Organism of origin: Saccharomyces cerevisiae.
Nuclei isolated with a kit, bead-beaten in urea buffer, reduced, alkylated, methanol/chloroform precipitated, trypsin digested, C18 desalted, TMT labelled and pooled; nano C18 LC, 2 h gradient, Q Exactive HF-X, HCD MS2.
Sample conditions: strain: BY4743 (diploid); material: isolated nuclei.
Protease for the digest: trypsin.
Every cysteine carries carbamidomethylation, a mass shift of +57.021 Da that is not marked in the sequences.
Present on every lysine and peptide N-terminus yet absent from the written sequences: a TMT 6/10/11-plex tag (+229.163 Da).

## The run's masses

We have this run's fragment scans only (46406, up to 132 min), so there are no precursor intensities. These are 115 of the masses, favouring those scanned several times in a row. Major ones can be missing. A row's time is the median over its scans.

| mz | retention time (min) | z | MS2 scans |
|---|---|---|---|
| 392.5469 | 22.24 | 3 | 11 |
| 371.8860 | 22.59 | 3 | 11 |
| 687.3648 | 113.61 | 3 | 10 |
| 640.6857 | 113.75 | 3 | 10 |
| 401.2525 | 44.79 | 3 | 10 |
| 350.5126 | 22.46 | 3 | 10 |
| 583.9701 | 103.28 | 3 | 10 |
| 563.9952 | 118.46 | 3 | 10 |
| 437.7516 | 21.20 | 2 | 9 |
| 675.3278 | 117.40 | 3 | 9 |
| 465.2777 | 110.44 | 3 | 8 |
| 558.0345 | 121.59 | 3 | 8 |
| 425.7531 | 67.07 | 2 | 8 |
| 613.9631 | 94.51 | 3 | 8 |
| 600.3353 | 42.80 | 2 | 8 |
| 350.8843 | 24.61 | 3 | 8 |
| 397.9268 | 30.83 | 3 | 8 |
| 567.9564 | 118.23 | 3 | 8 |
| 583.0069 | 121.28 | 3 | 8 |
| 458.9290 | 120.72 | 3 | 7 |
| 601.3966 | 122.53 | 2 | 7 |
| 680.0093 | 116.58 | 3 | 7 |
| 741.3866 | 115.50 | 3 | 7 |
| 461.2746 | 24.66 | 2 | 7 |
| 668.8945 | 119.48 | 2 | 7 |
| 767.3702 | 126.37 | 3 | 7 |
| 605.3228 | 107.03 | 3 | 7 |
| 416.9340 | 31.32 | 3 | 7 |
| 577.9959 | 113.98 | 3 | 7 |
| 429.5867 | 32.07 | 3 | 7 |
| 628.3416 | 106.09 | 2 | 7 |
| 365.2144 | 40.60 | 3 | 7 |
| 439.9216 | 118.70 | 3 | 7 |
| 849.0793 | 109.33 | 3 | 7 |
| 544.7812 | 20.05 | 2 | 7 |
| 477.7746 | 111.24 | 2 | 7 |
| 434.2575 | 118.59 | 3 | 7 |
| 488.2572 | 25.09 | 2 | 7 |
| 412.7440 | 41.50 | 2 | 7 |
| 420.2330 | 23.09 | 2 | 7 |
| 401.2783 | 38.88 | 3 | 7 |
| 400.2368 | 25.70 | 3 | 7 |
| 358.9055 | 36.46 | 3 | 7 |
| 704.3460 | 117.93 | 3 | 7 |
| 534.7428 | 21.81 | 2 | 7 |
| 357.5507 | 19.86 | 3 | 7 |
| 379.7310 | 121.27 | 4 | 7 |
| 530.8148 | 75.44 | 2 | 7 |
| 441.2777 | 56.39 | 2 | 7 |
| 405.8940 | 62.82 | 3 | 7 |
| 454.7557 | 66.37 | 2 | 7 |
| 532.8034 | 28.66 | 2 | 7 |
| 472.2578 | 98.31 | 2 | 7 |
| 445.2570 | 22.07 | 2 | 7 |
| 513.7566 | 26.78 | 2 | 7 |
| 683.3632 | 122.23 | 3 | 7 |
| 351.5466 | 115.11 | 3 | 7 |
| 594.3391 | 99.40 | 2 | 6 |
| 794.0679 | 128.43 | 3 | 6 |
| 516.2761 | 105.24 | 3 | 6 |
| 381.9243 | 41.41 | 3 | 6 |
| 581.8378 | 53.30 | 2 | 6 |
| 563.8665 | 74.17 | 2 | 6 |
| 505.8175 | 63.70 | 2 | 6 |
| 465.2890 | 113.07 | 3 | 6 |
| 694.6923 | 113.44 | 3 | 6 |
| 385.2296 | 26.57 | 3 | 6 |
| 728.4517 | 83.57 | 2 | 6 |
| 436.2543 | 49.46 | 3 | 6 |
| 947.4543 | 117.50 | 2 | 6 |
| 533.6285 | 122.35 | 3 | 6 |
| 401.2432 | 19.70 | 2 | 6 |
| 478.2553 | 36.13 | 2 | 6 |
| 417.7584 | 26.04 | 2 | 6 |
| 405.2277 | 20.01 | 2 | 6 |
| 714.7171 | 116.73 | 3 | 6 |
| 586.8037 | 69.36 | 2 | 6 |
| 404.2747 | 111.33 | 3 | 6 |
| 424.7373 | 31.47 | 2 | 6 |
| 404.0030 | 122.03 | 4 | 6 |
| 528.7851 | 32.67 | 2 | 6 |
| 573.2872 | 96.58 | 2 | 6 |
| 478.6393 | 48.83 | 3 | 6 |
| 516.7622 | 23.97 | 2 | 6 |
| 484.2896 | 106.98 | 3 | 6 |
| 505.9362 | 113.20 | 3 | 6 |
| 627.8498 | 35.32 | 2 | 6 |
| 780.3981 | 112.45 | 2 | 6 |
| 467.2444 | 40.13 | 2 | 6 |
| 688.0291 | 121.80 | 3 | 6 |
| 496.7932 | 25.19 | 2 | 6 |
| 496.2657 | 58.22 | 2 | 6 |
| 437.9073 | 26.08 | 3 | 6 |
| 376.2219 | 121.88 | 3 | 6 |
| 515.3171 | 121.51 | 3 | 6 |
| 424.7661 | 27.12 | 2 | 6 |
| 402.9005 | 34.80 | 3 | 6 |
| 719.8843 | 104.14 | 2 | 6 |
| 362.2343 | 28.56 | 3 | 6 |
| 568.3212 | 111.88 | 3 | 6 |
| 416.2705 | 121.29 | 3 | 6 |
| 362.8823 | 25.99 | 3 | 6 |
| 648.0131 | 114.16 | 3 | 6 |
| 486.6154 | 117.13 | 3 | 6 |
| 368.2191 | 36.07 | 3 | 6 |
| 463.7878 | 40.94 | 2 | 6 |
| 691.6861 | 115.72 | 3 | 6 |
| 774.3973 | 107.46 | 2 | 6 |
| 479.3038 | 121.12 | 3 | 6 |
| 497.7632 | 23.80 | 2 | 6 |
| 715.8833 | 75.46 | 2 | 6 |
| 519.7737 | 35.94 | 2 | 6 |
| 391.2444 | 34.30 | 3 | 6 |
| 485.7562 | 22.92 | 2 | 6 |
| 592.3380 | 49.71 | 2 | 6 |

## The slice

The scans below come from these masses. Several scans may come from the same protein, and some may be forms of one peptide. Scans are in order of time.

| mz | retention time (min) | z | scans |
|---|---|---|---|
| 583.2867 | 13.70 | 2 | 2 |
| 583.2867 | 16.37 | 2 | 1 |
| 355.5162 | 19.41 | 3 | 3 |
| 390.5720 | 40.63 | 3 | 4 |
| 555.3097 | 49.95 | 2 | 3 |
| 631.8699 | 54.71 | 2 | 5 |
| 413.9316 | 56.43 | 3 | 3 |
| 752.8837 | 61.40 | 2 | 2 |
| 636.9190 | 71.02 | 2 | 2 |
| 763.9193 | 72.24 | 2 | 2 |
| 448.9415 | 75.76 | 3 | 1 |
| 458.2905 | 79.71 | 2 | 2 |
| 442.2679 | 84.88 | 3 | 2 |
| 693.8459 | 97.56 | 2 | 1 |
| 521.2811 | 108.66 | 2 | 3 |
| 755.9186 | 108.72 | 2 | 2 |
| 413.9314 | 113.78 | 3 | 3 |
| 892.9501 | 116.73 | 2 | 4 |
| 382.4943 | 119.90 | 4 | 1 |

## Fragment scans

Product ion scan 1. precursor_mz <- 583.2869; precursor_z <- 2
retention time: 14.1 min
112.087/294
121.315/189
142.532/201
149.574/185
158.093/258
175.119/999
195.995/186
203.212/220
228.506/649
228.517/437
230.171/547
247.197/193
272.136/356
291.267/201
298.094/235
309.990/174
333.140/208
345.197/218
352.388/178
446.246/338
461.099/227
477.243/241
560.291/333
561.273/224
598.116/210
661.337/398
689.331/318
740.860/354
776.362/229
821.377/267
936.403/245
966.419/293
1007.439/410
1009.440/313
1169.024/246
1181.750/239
Marked peaks:
175.119 y1
477.243 y4
821.377 y7
345.197 b1
446.246 b2
560.291 b3
689.331 b4
776.362 b5
158.093 y1-NH3
272.136 y2-NH3
661.337 a4
112.087 imm. R-NH3
230.171 whole tag
Best candidate: DTNESTNR
Reliability: 99%

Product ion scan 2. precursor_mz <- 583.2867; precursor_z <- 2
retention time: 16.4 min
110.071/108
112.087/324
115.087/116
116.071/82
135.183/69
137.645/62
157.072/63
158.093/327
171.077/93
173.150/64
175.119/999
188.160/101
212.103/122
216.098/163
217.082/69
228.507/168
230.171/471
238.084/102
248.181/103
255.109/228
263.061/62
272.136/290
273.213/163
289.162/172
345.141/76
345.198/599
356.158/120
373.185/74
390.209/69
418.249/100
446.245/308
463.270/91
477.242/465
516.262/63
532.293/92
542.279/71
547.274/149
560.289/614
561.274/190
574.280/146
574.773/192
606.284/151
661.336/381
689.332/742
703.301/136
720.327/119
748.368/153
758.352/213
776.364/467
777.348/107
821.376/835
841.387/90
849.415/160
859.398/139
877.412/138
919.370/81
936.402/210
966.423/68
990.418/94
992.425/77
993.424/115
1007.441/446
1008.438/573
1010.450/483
Same precursor as scan 1, but 2 min later. The peaks in common include that scan's b1, b2, b3, b4, b5, y1, y4 and y7.
Marked peaks:
175.119 y1
289.162 y2
390.209 y3
477.242 y4
606.284 y5
720.327 y6
821.376 y7
345.198 b1
446.245 b2
560.289 b3
689.332 b4
776.364 b5
877.412 b6
158.093 y1-NH3
272.136 y2-NH3
373.185 y3-NH3
703.301 y6-NH3
542.279 b3-H2O
758.352 b5-H2O
859.398 b6-H2O
418.249 a2
532.293 a3
661.336 a4
748.368 a5
849.415 a6
574.280 prec-H2O^2
574.773 prec-NH3^2
216.098 internal-TN
217.082 internal-ES
345.141 internal-TNE
112.087 imm. R-NH3
230.171 whole tag
Best candidate: DTNESTNR
Reliability: 99%

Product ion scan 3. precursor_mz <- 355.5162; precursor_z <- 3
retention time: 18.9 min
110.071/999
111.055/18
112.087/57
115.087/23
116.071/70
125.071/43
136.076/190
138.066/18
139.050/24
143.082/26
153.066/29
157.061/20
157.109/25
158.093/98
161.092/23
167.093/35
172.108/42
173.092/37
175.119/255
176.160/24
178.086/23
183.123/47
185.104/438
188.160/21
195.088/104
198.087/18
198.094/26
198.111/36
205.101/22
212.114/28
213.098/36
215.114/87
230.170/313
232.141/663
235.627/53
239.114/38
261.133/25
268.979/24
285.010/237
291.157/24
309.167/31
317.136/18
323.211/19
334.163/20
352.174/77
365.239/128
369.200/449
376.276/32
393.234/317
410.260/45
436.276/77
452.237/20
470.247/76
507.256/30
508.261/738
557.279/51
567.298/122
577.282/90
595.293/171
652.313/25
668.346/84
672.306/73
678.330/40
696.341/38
Marked peaks:
175.119 y1
232.141 y2
369.200 y3
185.104 y3^2
470.247 y4
235.627 y4^2
557.279 y5
672.306 y6
393.234 b1
508.261 b2
595.293 b3
696.341 b4
157.109 y1-H2O
158.093 y1-NH3
215.114 y2-NH3
352.174 y3-NH3
452.237 y4-H2O
577.282 b3-H2O
678.330 b4-H2O
365.239 a1
567.298 a3
668.346 a4
167.093 internal-HG-CO
195.088 internal-HG
239.114 internal-TH
110.071 imm. H
112.087 imm. R-NH3
136.076 imm. Y
230.170 whole tag
Best candidate: YDSTHGR
Reliability: 99%

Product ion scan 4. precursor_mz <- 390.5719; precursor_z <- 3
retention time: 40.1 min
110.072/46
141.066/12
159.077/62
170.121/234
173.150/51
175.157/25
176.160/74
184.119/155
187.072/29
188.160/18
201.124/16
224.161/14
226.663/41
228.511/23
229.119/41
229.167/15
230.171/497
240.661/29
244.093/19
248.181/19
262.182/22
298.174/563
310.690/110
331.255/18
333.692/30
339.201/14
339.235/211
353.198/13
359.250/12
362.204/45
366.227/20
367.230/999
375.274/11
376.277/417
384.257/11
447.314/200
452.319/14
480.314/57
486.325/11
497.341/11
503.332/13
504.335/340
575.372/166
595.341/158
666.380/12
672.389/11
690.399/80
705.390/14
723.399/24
Marked peaks:
376.277 y1
447.314 y2
224.161 y2^2
504.335 y3
575.372 y4
690.399 y5
367.230 b1
184.119 b1^2
480.314 b2
240.661 b2^2
595.341 b3
298.174 b3^2
666.380 b4
333.692 b4^2
723.399 b5
362.204 b5^2
359.250 y1-NH3
486.325 y3-H2O
672.389 y5-H2O
705.390 b5-H2O
353.198 b5-H2O^2
339.235 a1
452.319 a2
159.077 internal-DA-CO
187.072 internal-DA
201.124 internal-ID-CO
229.119 internal-ID
244.093 internal-DAG
110.072 imm. H
230.171 whole tag
Best candidate: HIDAGAK
Reliability: 99%

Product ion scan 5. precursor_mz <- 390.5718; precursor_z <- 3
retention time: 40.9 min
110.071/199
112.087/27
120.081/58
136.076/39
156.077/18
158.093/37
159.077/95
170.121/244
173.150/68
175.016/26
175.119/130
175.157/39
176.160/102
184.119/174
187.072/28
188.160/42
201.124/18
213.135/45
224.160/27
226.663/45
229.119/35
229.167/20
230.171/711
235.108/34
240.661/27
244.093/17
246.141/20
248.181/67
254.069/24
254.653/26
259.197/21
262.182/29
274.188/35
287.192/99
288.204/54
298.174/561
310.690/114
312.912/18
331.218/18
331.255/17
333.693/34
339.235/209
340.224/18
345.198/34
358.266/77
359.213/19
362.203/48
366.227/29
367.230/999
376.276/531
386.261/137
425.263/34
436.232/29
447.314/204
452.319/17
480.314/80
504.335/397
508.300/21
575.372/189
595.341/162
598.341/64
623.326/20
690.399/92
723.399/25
The same precursor as scan 4. Recurring here: scan 4's b5, b5^2, y1, y2, y2^2, y3, y4 and y5.
Marked peaks:
376.276 y1
447.314 y2
224.160 y2^2
504.335 y3
575.372 y4
690.399 y5
367.230 b1
184.119 b1^2
480.314 b2
240.661 b2^2
595.341 b3
298.174 b3^2
333.693 b4^2
723.399 b5
362.203 b5^2
358.266 y1-H2O
339.235 a1
452.319 a2
159.077 internal-DA-CO
187.072 internal-DA
201.124 internal-ID-CO
229.119 internal-ID
244.093 internal-DAG
110.071 imm. H
230.171 whole tag
Best candidate: HIDAGAK
Reliability: 99%

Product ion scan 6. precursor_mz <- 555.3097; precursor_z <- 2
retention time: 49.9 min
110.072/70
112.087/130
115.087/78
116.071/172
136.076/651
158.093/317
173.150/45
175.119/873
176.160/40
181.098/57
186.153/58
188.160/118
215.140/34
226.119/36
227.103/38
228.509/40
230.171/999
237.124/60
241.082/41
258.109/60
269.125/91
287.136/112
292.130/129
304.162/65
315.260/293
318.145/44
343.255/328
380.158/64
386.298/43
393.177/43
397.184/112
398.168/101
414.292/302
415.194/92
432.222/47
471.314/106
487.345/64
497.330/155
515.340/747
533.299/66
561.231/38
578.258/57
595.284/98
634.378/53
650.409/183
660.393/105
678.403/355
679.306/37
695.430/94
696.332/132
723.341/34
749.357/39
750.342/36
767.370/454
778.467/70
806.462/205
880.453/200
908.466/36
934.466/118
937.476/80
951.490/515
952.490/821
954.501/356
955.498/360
Marked peaks:
175.119 y1
304.162 y2
432.222 y3
595.284 y4
696.332 y5
767.370 y6
343.255 b1
414.292 b2
515.340 b3
678.403 b4
806.462 b5
158.093 y1-NH3
287.136 y2-NH3
415.194 y3-NH3
578.258 y4-NH3
679.306 y5-NH3
749.357 y6-H2O
750.342 y6-NH3
497.330 b3-H2O
660.393 b4-H2O
315.260 a1
386.298 a2
487.345 a3
650.409 a4
778.467 a5
258.109 internal-QE
292.130 internal-YQ
393.177 internal-TYQ
112.087 imm. R-NH3
136.076 imm. Y
230.171 whole tag
Best candidate: IATYQER
Reliability: 99%

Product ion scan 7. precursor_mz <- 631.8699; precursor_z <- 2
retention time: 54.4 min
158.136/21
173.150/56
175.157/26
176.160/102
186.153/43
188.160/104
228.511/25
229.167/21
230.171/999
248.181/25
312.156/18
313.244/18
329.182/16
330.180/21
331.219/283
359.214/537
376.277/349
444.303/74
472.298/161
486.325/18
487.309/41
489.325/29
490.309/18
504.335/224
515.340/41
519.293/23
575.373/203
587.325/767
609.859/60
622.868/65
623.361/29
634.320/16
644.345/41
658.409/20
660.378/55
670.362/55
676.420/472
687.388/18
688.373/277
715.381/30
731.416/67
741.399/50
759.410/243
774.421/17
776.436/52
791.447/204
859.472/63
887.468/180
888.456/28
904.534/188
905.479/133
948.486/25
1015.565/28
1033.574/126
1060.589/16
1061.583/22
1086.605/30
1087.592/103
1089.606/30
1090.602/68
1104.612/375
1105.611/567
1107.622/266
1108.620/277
Marked peaks:
376.277 y1
504.335 y2
575.373 y3
676.420 y4
791.447 y5
904.534 y6
359.214 b1
472.298 b2
587.325 b3
688.373 b4
759.410 b5
887.468 b6
486.325 y2-H2O
487.309 y2-NH3
658.409 y4-H2O
774.421 y5-NH3
670.362 b4-H2O
741.399 b5-H2O
331.219 a1
444.303 a2
660.378 a4
731.416 a5
859.472 a6
622.868 prec-H2O^2
623.361 prec-NH3^2
230.171 whole tag
Best candidate: ELDTAQK
Reliability: 99%

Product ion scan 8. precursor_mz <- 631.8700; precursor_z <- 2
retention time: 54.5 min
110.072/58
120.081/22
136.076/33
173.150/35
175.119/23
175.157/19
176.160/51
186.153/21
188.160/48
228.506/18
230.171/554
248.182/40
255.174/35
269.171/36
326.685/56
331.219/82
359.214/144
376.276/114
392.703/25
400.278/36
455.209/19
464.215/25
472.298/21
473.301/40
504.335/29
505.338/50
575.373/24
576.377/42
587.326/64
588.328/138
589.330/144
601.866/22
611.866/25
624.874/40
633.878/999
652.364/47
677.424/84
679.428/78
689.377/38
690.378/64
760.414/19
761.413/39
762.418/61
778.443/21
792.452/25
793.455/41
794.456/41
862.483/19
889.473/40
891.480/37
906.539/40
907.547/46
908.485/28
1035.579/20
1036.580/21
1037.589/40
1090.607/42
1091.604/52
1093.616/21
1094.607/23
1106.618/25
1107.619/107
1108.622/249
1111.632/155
The same precursor as scan 7 and at about the same time. Shared peaks include scan 7's b1, b2, b3, y1, y2 and y3.
Marked peaks:
376.276 y1
504.335 y2
575.373 y3
359.214 b1
472.298 b2
587.326 b3
331.219 a1
230.171 whole tag
Best candidate: ELDTAQK
Reliability: 90%

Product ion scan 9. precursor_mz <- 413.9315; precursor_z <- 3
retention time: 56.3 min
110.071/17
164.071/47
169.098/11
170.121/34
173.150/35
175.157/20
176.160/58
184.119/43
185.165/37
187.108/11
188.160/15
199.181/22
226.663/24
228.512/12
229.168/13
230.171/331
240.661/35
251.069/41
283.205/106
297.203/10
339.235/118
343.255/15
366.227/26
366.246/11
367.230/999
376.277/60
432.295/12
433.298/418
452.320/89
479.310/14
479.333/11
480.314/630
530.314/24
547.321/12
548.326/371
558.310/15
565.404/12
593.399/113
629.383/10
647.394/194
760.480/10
Marked peaks:
376.277 y1
433.298 y2
548.326 y3
647.394 y4
760.480 y5
367.230 b1
184.119 b1^2
480.314 b2
240.661 b2^2
593.399 b3
297.203 b3^2
530.314 y3-H2O
629.383 y4-H2O
339.235 a1
452.320 a2
565.404 a3
110.071 imm. H
230.171 whole tag
Best candidate: HIIVDGK
Reliability: 99%

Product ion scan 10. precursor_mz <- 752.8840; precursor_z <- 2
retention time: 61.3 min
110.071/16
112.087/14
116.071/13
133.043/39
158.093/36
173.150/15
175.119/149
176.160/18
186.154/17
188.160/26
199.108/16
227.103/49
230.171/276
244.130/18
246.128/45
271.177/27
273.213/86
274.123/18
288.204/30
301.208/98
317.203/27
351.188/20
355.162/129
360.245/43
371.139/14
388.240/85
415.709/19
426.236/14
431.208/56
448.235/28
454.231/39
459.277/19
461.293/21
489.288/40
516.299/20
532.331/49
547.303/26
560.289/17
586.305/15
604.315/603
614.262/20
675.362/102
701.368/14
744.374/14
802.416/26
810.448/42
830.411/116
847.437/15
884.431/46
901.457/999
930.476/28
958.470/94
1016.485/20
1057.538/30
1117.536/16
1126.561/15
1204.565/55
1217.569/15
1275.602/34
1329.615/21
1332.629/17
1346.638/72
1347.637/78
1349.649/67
Marked peaks:
175.119 y1
288.204 y2
448.235 y3
547.303 y4
675.362 y5
901.457 y7
1016.485 y8
1117.536 y9
1204.565 y10
301.208 b1
388.240 b2
489.288 b3
604.315 b4
701.368 b5
830.411 b6
958.470 b7
1057.538 b8
1217.569 b9
158.093 y1-NH3
271.177 y2-NH3
431.208 y3-NH3
884.431 y7-NH3
586.305 b4-H2O
273.213 a1
360.245 a2
461.293 a3
802.416 a6
930.476 a7
744.374 prec-NH3^2
199.108 internal-PE-CO
227.103 internal-PE
246.128 internal-CI-CO
274.123 internal-CI
355.162 internal-PEQ
454.231 internal-PEQV
614.262 internal-PEQVC
112.087 imm. R-NH3
133.043 imm. C(cam)
230.171 whole tag
Best candidate: ASTDPEQVCIR
Reliability: 99%

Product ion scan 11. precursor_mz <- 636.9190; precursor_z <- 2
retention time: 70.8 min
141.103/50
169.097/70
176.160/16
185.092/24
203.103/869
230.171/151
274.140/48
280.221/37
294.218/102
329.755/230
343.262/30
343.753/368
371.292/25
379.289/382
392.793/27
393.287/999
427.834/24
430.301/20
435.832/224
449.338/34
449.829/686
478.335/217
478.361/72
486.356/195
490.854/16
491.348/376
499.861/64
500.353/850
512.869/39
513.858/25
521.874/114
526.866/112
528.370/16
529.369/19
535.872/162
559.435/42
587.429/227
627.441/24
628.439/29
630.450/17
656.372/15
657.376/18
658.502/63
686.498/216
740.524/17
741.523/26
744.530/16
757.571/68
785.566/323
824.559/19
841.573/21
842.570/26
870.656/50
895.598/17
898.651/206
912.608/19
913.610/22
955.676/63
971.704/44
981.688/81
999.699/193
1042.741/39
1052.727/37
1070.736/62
Marked peaks:
203.103 y2
274.140 y3
587.429 b1
686.498 b2
785.566 b3
898.651 b4
449.829 b4^2
999.699 b5
500.353 b5^2
1070.736 b6
535.872 b6^2
185.092 y2-H2O
981.688 b5-H2O
491.348 b5-H2O^2
1052.727 b6-H2O
526.866 b6-H2O^2
559.435 a1
658.502 a2
757.571 a3
870.656 a4
971.704 a5
1042.741 a6
141.103 internal-AP-CO
169.097 internal-AP
230.171 whole tag
Best candidate: KVVITAPS
Reliability: 99%

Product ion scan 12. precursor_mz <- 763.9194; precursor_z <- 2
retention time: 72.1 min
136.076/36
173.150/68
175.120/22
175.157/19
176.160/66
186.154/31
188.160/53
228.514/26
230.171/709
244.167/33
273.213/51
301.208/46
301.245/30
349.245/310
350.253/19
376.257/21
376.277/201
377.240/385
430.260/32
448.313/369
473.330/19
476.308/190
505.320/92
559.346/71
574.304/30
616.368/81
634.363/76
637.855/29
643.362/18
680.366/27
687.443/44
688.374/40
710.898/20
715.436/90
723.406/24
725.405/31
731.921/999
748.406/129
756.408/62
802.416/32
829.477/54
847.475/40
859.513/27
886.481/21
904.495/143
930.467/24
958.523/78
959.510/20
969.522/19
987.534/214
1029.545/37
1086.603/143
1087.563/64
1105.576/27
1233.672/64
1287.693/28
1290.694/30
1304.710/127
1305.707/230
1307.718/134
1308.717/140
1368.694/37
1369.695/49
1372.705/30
Marked peaks:
376.277 y1
505.320 y2
634.363 y3
748.406 y4
847.475 y5
904.495 y6
377.240 b1
476.308 b2
680.366 b4
886.481 y6-H2O
987.534 y7-CH4SO
1086.603 y8-CH4SO
559.346 b3-CH4SO
616.368 b4-CH4SO
715.436 b5-CH4SO
829.477 b6-CH4SO
958.523 b7-CH4SO
1087.563 b8-CH4SO
349.245 a1
448.313 a2
731.921 prec-CH4SO^2
230.171 whole tag
Best candidate: FVM[Oxidation]GVNEEK
Reliability: 99%

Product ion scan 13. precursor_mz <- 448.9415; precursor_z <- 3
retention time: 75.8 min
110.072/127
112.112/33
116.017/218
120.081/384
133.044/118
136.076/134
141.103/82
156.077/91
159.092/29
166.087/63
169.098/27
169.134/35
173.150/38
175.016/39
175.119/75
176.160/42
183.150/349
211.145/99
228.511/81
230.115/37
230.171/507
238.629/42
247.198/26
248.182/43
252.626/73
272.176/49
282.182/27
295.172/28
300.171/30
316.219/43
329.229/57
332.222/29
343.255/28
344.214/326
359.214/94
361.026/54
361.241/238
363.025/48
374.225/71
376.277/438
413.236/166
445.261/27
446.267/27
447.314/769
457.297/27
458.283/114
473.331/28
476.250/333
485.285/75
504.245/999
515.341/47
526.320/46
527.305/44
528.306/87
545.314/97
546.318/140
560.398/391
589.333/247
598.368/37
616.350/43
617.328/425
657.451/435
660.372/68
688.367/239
Marked peaks:
376.277 y1
447.314 y2
560.398 y3
657.451 y4
329.229 y4^2
344.214 b1
504.245 b2
617.328 b3
688.367 b4
316.219 a1
476.250 a2
589.333 a3
660.372 a4
141.103 internal-AP-CO
169.098 internal-AP
183.150 internal-PL-CO
211.145 internal-PL
282.182 internal-LAP
133.044 imm. C(cam)
230.171 whole tag
Best candidate: NCLAPLAK
Reliability: 99%

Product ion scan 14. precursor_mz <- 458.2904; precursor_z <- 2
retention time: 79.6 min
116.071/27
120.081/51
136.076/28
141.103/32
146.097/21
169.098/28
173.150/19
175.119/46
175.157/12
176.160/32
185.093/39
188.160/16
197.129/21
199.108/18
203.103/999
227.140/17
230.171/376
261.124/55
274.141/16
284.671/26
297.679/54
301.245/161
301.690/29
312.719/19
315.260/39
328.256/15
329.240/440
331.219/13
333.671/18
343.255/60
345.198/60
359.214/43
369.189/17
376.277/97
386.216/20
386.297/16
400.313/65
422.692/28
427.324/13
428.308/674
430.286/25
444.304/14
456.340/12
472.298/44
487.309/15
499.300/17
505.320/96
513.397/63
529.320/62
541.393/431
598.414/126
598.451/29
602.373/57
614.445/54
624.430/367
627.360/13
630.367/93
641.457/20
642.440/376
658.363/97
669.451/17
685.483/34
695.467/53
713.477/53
Compared with scan 11, the neutral mass is about 357.26 Da lighter. Recurring here: that scan's y2 and y3. Moved by the same mass: scan 11's b2 to 329.240 (b1 here), b3 to 428.308 (b2 here), b4 to 541.393 (b3 here), b5 to 642.440 (b4 here), b6 to 713.477 (b5 here).
Marked peaks:
203.103 y2
274.141 y3
329.240 b1
428.308 b2
541.393 b3
642.440 b4
713.477 b5
185.093 y2-H2O
624.430 b4-H2O
695.467 b5-H2O
301.245 a1
400.313 a2
513.397 a3
614.445 a4
685.483 a5
141.103 internal-AP-CO
169.098 internal-AP
230.171 whole tag
Best candidate: VVITAPS
Reliability: 90%

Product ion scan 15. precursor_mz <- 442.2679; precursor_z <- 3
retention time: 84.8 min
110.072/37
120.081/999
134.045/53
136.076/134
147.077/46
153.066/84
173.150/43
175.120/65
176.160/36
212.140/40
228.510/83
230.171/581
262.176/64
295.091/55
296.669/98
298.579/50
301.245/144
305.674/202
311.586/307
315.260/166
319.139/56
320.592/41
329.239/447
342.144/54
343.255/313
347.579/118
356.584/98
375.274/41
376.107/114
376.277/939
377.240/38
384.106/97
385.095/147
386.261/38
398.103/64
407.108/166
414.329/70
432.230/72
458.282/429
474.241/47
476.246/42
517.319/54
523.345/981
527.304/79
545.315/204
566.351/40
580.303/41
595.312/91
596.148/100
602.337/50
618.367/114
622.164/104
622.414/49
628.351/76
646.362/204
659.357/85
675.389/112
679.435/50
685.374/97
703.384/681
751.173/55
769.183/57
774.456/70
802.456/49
Marked peaks:
376.277 y1
523.345 y2
262.176 y2^2
622.414 y3
679.435 y4
343.255 b1
458.282 b2
545.315 b3
646.362 b4
703.384 b5
802.456 b6
527.304 b3-H2O
628.351 b4-H2O
685.374 b5-H2O
315.260 a1
517.319 a3
618.367 a4
675.389 a5
774.456 a6
120.081 imm. F
230.171 whole tag
Best candidate: IDSTGVFK
Reliability: 99%

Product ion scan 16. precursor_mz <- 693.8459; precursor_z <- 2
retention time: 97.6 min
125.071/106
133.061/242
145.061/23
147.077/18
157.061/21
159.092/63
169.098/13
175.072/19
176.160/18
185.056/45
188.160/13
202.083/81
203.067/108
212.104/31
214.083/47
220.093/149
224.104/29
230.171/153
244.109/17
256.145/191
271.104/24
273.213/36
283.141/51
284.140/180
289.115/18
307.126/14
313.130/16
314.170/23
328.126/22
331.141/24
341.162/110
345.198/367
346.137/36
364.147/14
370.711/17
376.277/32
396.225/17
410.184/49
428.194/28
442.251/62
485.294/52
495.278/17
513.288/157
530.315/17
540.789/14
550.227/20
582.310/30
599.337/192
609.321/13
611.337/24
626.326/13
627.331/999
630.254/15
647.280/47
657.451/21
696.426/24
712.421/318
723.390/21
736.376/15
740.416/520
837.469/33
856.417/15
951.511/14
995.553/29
Marked peaks:
133.061 y1
220.093 y2
307.126 y3
364.147 y4
550.227 y5
647.280 y6
345.198 b1
442.251 b2
513.288 b3
627.331 b4
740.416 b5
837.469 b6
202.083 y2-H2O
203.067 y2-NH3
289.115 y3-H2O
346.137 y4-H2O
630.254 y6-NH3
495.278 b3-H2O
609.321 b4-H2O
723.390 b5-NH3
485.294 a3
599.337 a4
712.421 a5
145.061 internal-GS
147.077 internal-SS-CO
157.061 internal-SS-H2O
169.098 internal-PA
175.072 internal-SS
244.109 internal-WG
256.145 internal-PW-CO
283.141 internal-PAN
284.140 internal-PW
313.130 internal-WGS-H2O
331.141 internal-WGS
341.162 internal-PWG
396.225 internal-PANL
428.194 internal-PWGS
159.092 imm. W
230.171 whole tag
Best candidate: DPANLPWGSSN
Reliability: 99%

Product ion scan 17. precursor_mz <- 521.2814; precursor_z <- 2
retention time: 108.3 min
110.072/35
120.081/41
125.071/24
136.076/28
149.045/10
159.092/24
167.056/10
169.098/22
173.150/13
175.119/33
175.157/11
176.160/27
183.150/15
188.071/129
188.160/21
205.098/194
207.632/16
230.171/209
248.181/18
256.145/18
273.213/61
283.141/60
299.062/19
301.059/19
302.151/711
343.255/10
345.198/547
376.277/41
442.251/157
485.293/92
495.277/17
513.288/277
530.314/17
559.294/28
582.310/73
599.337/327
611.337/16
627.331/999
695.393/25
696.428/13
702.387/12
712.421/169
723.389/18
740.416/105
Against scan 16, the neutral mass is about 345.13 Da lighter. Recurring here: scan 16's b1, b2, b3, b4 and b5. Moved by the same mass: scan 16's y5 to 205.098 (y1 here), y6 to 302.151 (y2 here).
Marked peaks:
205.098 y1
302.151 y2
345.198 b1
442.251 b2
513.288 b3
627.331 b4
740.416 b5
495.277 b3-H2O
723.389 b5-NH3
485.293 a3
599.337 a4
712.421 a5
169.098 internal-PA
283.141 internal-PAN
159.092 imm. W
230.171 whole tag
Best candidate: DPANLPW
Reliability: 99%

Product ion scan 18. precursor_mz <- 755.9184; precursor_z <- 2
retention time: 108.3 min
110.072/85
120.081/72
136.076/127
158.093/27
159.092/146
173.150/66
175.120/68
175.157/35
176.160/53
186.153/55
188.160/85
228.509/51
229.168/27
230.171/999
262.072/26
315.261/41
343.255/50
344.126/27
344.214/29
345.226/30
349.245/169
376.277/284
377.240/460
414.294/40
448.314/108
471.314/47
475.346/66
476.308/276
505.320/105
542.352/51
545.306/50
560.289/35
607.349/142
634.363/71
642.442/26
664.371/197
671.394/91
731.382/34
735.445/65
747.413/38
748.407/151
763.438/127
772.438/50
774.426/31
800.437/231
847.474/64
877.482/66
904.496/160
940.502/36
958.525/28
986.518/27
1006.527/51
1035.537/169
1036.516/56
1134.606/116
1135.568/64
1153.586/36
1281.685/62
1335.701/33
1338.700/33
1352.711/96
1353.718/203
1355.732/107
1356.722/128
Compared with scan 12, the neutral mass is about 16.00 Da lighter. The peaks in common include scan 12's b1, b2, y1, y2, y3, y4, y5 and y6. Moved by the same mass: that scan's b4 to 664.371.
Marked peaks:
376.277 y1
505.320 y2
634.363 y3
748.407 y4
847.474 y5
904.496 y6
1035.537 y7
1134.606 y8
377.240 b1
476.308 b2
607.349 b3
664.371 b4
763.438 b5
877.482 b6
1006.527 b7
1135.568 b8
731.382 y4-NH3
349.245 a1
448.314 a2
735.445 a5
747.413 prec-NH3^2
120.081 imm. F
230.171 whole tag
Best candidate: FVMGVNEEK
Reliability: 99%

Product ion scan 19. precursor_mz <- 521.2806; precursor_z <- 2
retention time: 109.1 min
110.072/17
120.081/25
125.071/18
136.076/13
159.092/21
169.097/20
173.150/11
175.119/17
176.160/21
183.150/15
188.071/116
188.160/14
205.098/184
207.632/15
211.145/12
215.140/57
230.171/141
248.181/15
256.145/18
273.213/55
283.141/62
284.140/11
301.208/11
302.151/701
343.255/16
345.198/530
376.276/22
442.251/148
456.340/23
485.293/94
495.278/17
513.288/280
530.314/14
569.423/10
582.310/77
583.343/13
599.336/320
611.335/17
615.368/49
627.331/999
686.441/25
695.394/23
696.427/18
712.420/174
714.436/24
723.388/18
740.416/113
The same precursor as scan 17. The peaks in common include scan 17's b1, b2, b3, b4, b5, y1 and y2.
Marked peaks:
205.098 y1
302.151 y2
345.198 b1
442.251 b2
513.288 b3
627.331 b4
740.416 b5
284.140 y2-H2O
495.278 b3-H2O
723.388 b5-NH3
485.293 a3
599.336 a4
712.420 a5
169.097 internal-PA
183.150 internal-LP-CO
211.145 internal-LP
283.141 internal-PAN
159.092 imm. W
230.171 whole tag
Best candidate: DPANLPW
Reliability: 99%

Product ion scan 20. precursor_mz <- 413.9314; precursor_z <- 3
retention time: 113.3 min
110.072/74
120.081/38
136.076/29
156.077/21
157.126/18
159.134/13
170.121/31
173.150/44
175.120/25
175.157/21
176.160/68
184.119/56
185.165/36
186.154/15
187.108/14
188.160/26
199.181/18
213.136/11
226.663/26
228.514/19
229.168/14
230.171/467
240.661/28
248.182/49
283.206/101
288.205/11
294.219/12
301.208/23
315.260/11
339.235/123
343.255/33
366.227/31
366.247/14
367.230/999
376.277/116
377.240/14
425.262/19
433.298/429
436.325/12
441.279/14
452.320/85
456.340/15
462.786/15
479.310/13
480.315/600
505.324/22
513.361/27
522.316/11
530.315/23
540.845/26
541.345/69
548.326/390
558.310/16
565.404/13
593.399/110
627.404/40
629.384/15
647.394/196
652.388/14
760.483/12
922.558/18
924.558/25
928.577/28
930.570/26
The same precursor as scan 9, but 57 min later. The peaks in common include scan 9's b2, b2^2, b3, y1, y2, y3, y4 and y5.
Marked peaks:
376.277 y1
433.298 y2
548.326 y3
647.394 y4
760.483 y5
367.230 b1
184.119 b1^2
480.315 b2
240.661 b2^2
593.399 b3
530.315 y3-H2O
629.384 y4-H2O
339.235 a1
452.320 a2
565.404 a3
110.072 imm. H
230.171 whole tag
Best candidate: HIIVDGK
Reliability: 99%

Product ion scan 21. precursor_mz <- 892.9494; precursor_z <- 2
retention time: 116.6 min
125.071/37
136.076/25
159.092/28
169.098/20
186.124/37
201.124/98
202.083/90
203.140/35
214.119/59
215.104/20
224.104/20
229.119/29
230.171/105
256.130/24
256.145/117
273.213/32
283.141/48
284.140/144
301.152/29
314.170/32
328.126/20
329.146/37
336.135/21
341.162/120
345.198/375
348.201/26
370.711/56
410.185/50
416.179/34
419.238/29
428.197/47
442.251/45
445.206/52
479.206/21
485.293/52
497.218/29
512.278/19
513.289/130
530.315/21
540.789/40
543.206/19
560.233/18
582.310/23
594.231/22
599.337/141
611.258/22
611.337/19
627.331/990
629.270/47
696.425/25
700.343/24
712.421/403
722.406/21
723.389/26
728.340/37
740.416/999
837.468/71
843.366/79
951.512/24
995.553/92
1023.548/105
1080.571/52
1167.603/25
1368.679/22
Compared with scan 16, this peptide measures about 398.21 Da heavier. Recurring here: that scan's b1, b2, b3, b4, b5 and b6.
Marked peaks:
203.140 y2
345.198 b1
442.251 b2
513.289 b3
627.331 b4
740.416 b5
837.468 b6
1023.548 b7
1080.571 b8
1167.603 b9
1368.679 b11
722.406 b5-H2O
723.389 b5-NH3
485.293 a3
599.337 a4
712.421 a5
995.553 a7
169.098 internal-PA
186.124 internal-NV-CO
201.124 internal-DI-CO
202.083 internal-SN
214.119 internal-NV
215.104 internal-VD
229.119 internal-DI
256.145 internal-PW-CO
283.141 internal-PAN
284.140 internal-PW
301.152 internal-SNV
329.146 internal-NVD
341.162 internal-PWG
416.179 internal-SNVD
428.197 internal-PWGS
629.270 internal-PWGSSN
159.092 imm. W
230.171 whole tag
Best candidate: DPANLPWGSSNVDIA
Reliability: 99%

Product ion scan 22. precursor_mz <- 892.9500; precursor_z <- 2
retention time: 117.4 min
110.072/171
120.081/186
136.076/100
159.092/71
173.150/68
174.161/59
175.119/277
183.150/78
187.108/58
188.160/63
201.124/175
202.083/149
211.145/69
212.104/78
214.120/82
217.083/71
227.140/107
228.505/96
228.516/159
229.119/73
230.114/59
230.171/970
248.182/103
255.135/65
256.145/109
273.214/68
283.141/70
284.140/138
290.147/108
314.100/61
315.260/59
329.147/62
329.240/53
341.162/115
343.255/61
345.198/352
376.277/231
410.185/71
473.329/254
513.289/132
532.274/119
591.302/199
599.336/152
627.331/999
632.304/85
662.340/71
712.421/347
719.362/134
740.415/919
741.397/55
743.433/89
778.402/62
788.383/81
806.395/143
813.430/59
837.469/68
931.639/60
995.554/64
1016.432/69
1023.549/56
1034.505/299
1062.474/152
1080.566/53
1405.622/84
Same precursor as scan 21. Recurring here: that scan's b1, b3, b4, b5, b6, b7 and b8.
Marked peaks:
345.198 b1
513.289 b3
627.331 b4
740.415 b5
837.469 b6
1023.549 b7
1080.566 b8
599.336 a4
712.421 a5
995.554 a7
283.141 internal-PAN
329.147 internal-NVD
341.162 internal-PWG
159.092 imm. W
230.171 whole tag
Best candidate: DPANLPWGSSNVDIA
Reliability: 99%

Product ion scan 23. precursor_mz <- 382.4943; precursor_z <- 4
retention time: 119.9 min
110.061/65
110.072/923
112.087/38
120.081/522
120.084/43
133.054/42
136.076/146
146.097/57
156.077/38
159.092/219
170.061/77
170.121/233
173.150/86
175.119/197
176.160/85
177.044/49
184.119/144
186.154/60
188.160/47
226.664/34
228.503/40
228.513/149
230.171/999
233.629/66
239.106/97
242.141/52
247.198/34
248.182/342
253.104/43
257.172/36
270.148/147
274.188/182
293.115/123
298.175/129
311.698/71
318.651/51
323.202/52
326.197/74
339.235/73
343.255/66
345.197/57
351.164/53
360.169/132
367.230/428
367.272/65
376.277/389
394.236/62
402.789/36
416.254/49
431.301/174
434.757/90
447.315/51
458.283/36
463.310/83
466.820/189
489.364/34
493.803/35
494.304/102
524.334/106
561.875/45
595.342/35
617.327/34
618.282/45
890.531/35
Against scan 4, the neutral mass is about 357.25 Da heavier. Shared peaks include scan 4's b1, b1^2, b3, b3^2 and y1. Moved by the same mass, divided by the ion's charge: that scan's y2^2 to 402.789 (y3^2 here).
Marked peaks:
376.277 y1
367.272 y2^2
402.789 y3^2
431.301 y4^2
466.820 y5^2
524.334 y6^2
367.230 b1
184.119 b1^2
595.342 b3
298.175 b3^2
339.235 a1
110.072 imm. H
230.171 whole tag
Best candidate: HIDAGAKK
Reliability: 99%

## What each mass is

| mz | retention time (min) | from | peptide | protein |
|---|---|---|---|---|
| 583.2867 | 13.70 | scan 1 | DTNESTNR | ERV25 |
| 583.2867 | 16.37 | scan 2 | DTNESTNR | ERV25 |
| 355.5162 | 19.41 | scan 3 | YDSTHGR | TDH3 (or a close relative) |
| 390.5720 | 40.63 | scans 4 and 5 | HIDAGAK | TDH3 (or a close relative) |
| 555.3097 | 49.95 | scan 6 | IATYQER | TDH3 (or a close relative) |
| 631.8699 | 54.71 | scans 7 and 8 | ELDTAQK | TDH3 (or a close relative) |
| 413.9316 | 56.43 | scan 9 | HIIVDGK | TDH3 |
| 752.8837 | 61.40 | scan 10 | ASTDPEQVCIR | ERV25 |
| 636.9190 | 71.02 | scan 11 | KVVITAPS | TDH3 (or a close relative) |
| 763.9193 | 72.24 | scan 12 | FVM[Oxidation]GVNEEK | TDH3 (or a close relative) |
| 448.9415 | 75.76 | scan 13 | NCLAPLAK | TDH3 (or a close relative) |
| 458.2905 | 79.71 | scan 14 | VVITAPS | TDH3 (or a close relative) |
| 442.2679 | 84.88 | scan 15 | IDSTGVFK | TDH3 (or a close relative) |
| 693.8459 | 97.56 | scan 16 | DPANLPWGSSN | TDH3 |
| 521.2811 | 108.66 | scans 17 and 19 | DPANLPW | TDH3 (or a close relative) |
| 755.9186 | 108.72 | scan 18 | FVMGVNEEK | TDH3 (or a close relative) |
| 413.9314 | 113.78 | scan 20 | HIIVDGK | TDH3 |
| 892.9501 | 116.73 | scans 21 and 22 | DPANLPWGSSNVDIA | TDH3 |
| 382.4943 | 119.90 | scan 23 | HIDAGAKK | TDH3 (or a close relative) |

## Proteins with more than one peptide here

- Scans 1, 2 and 10: 2 peptides of Endoplasmic reticulum vesicle protein 25 (ERV25, P54837). These scans cover residues 27-37 and 170-177 of its 211 residues.
- Scans 3, 4, 5, 6, 7, 8, 9, 11, 12, 13, 14, 15, 16, 17, 18, 19, 20, 21, 22 and 23: 14 peptides of Glyceraldehyde-3-phosphate dehydrogenase 3 (TDH3, P00359). These scans cover residues 47-53, 64-70, 72-123, 129-137 and 153-160 of its 332 residues. 11 of the peptides could also come from a close relative.